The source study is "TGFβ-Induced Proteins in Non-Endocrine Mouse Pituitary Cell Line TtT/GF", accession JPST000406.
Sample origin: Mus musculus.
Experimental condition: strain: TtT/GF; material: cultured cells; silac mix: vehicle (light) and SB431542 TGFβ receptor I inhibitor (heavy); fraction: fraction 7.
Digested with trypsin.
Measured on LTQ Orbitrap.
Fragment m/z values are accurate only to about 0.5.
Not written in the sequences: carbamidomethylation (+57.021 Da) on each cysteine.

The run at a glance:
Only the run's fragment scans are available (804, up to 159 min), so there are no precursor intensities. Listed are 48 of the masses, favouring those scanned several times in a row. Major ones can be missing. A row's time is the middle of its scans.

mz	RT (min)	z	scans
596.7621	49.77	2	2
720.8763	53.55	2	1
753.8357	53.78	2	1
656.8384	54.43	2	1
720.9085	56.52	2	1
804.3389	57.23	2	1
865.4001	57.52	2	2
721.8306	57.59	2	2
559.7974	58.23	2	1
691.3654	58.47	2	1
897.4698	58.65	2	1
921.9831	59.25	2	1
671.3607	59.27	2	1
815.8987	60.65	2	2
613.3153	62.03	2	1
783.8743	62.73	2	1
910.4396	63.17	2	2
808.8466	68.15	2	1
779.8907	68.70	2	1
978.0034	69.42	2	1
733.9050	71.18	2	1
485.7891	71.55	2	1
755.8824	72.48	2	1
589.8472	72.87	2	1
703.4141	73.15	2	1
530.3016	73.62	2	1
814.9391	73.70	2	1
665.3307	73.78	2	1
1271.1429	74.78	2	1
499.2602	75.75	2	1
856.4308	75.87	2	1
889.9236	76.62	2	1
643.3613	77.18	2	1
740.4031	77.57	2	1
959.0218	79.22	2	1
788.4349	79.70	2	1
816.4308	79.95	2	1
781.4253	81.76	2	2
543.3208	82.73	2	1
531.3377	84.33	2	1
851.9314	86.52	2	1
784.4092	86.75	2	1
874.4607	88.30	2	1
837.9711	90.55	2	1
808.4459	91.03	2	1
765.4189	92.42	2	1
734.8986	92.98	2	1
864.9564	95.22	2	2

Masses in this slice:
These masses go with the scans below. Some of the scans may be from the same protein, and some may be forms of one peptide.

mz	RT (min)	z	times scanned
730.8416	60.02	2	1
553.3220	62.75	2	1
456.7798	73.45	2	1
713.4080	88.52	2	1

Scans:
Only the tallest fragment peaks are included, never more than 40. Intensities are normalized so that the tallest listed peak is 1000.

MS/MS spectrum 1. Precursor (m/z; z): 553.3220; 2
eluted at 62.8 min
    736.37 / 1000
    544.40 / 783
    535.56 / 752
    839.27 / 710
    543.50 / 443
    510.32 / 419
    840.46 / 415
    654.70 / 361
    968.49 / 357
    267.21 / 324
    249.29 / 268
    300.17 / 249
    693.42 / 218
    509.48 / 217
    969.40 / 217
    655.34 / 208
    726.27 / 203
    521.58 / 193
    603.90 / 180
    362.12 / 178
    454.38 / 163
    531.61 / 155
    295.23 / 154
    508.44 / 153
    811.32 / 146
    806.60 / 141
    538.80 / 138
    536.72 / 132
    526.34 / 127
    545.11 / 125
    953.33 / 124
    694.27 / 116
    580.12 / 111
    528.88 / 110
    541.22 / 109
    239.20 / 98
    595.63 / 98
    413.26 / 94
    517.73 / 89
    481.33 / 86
Fragment ions: y(2) 300.17, y(3) 413.26, y(4) 526.34, y(5) 655.34, y(6) 726.27, y(7) 839.27, y(8) 968.49, b(2) 267.21, b(5) 580.12, b(6) 693.42, b(8) 953.33, b(3)-18 362.12, a(2) 239.20, p-18(2+) 544.40, b(6) isotope 694.27, y(7) isotope 840.46, y(8) isotope 969.40
Match: HELAEIIFK(+6), probability 99%

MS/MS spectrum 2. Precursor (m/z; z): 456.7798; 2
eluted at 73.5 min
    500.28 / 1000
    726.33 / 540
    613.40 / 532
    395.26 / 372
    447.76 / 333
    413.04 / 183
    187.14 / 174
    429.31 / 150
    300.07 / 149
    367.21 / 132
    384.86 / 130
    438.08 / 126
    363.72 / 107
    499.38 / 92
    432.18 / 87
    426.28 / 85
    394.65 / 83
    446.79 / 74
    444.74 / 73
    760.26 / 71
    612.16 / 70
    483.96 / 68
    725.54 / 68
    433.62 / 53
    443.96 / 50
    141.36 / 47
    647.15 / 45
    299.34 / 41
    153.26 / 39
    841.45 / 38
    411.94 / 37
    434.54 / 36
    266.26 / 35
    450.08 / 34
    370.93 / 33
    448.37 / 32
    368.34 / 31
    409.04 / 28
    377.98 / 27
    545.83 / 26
Fragment ions: y(1) 153.26, y(2) 266.26, y(3) 429.31, y(4) 500.28, y(5) 613.40, y(6) 726.33, y(6)(2+) 363.72, y(7) 841.45, b(2) 187.14, b(3) 300.07, b(4) 413.04, b(6) 647.15, b(7) 760.26, b(4)-18 395.26, p-18(2+) 447.76
Match: ADLIAYLK(+6), probability 99%

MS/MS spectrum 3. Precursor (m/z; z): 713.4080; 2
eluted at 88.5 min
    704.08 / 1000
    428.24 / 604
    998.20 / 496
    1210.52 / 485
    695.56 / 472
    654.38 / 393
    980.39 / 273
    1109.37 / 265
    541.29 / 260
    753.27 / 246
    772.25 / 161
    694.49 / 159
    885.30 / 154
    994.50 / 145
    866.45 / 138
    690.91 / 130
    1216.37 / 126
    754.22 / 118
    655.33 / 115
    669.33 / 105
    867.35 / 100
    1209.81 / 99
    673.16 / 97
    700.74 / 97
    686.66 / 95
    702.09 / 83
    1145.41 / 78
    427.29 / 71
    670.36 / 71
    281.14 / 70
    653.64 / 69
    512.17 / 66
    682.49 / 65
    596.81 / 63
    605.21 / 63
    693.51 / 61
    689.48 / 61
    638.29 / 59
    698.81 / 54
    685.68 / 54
Fragment ions: y(3) 281.14, y(4) 428.24, y(5) 541.29, y(6) 654.38, y(7) 753.27, y(8) 866.45, y(9) 994.50, y(10) 1109.37, y(11) 1210.52, b(6) 673.16, b(7) 772.25, b(8) 885.30, b(9) 998.20, b(10) 1145.41, b(11) 1216.37, y(11)-18(2+) 596.81, b(9)-18 980.39, p-18(2+) 704.08, y(6) isotope 655.33
Match: SQTDQLVLIFAGK(+6), probability 99%

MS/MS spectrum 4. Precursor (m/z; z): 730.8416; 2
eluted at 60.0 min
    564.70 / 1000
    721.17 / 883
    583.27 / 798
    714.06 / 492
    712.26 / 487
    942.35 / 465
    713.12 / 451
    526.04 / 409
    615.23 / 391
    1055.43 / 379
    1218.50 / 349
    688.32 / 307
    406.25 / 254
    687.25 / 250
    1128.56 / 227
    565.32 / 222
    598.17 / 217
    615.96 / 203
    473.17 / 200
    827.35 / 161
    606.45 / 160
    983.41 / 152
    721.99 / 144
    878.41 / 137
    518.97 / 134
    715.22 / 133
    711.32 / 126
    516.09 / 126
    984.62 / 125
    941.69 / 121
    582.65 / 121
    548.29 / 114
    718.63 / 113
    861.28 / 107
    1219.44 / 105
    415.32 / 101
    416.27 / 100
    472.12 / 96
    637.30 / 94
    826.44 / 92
Fragment ions: y(4) 583.27, y(5) 714.06, y(6) 827.35, y(7) 942.35, y(8) 1055.43, y(9) 1218.50, b(3) 406.25, b(7) 878.41, y(4)-18 565.32, b(7)-17 861.28, y(5) isotope 715.22, y(9) isotope 1219.44
Match: NQYIDLMNQCR(+6), probability 99%

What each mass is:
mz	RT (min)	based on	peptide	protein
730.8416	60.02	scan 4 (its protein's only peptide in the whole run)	NQYIDLMNQCR(+6)	Fam91a1 (rests on one peptide)
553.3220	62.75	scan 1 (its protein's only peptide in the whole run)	HELAEIIFK(+6)	Mrps17 (rests on one peptide)
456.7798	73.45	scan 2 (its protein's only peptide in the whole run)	ADLIAYLK(+6)	Cycs (rests on one peptide)
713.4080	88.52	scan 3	SQTDQLVLIFAGK(+6)	Ubqln2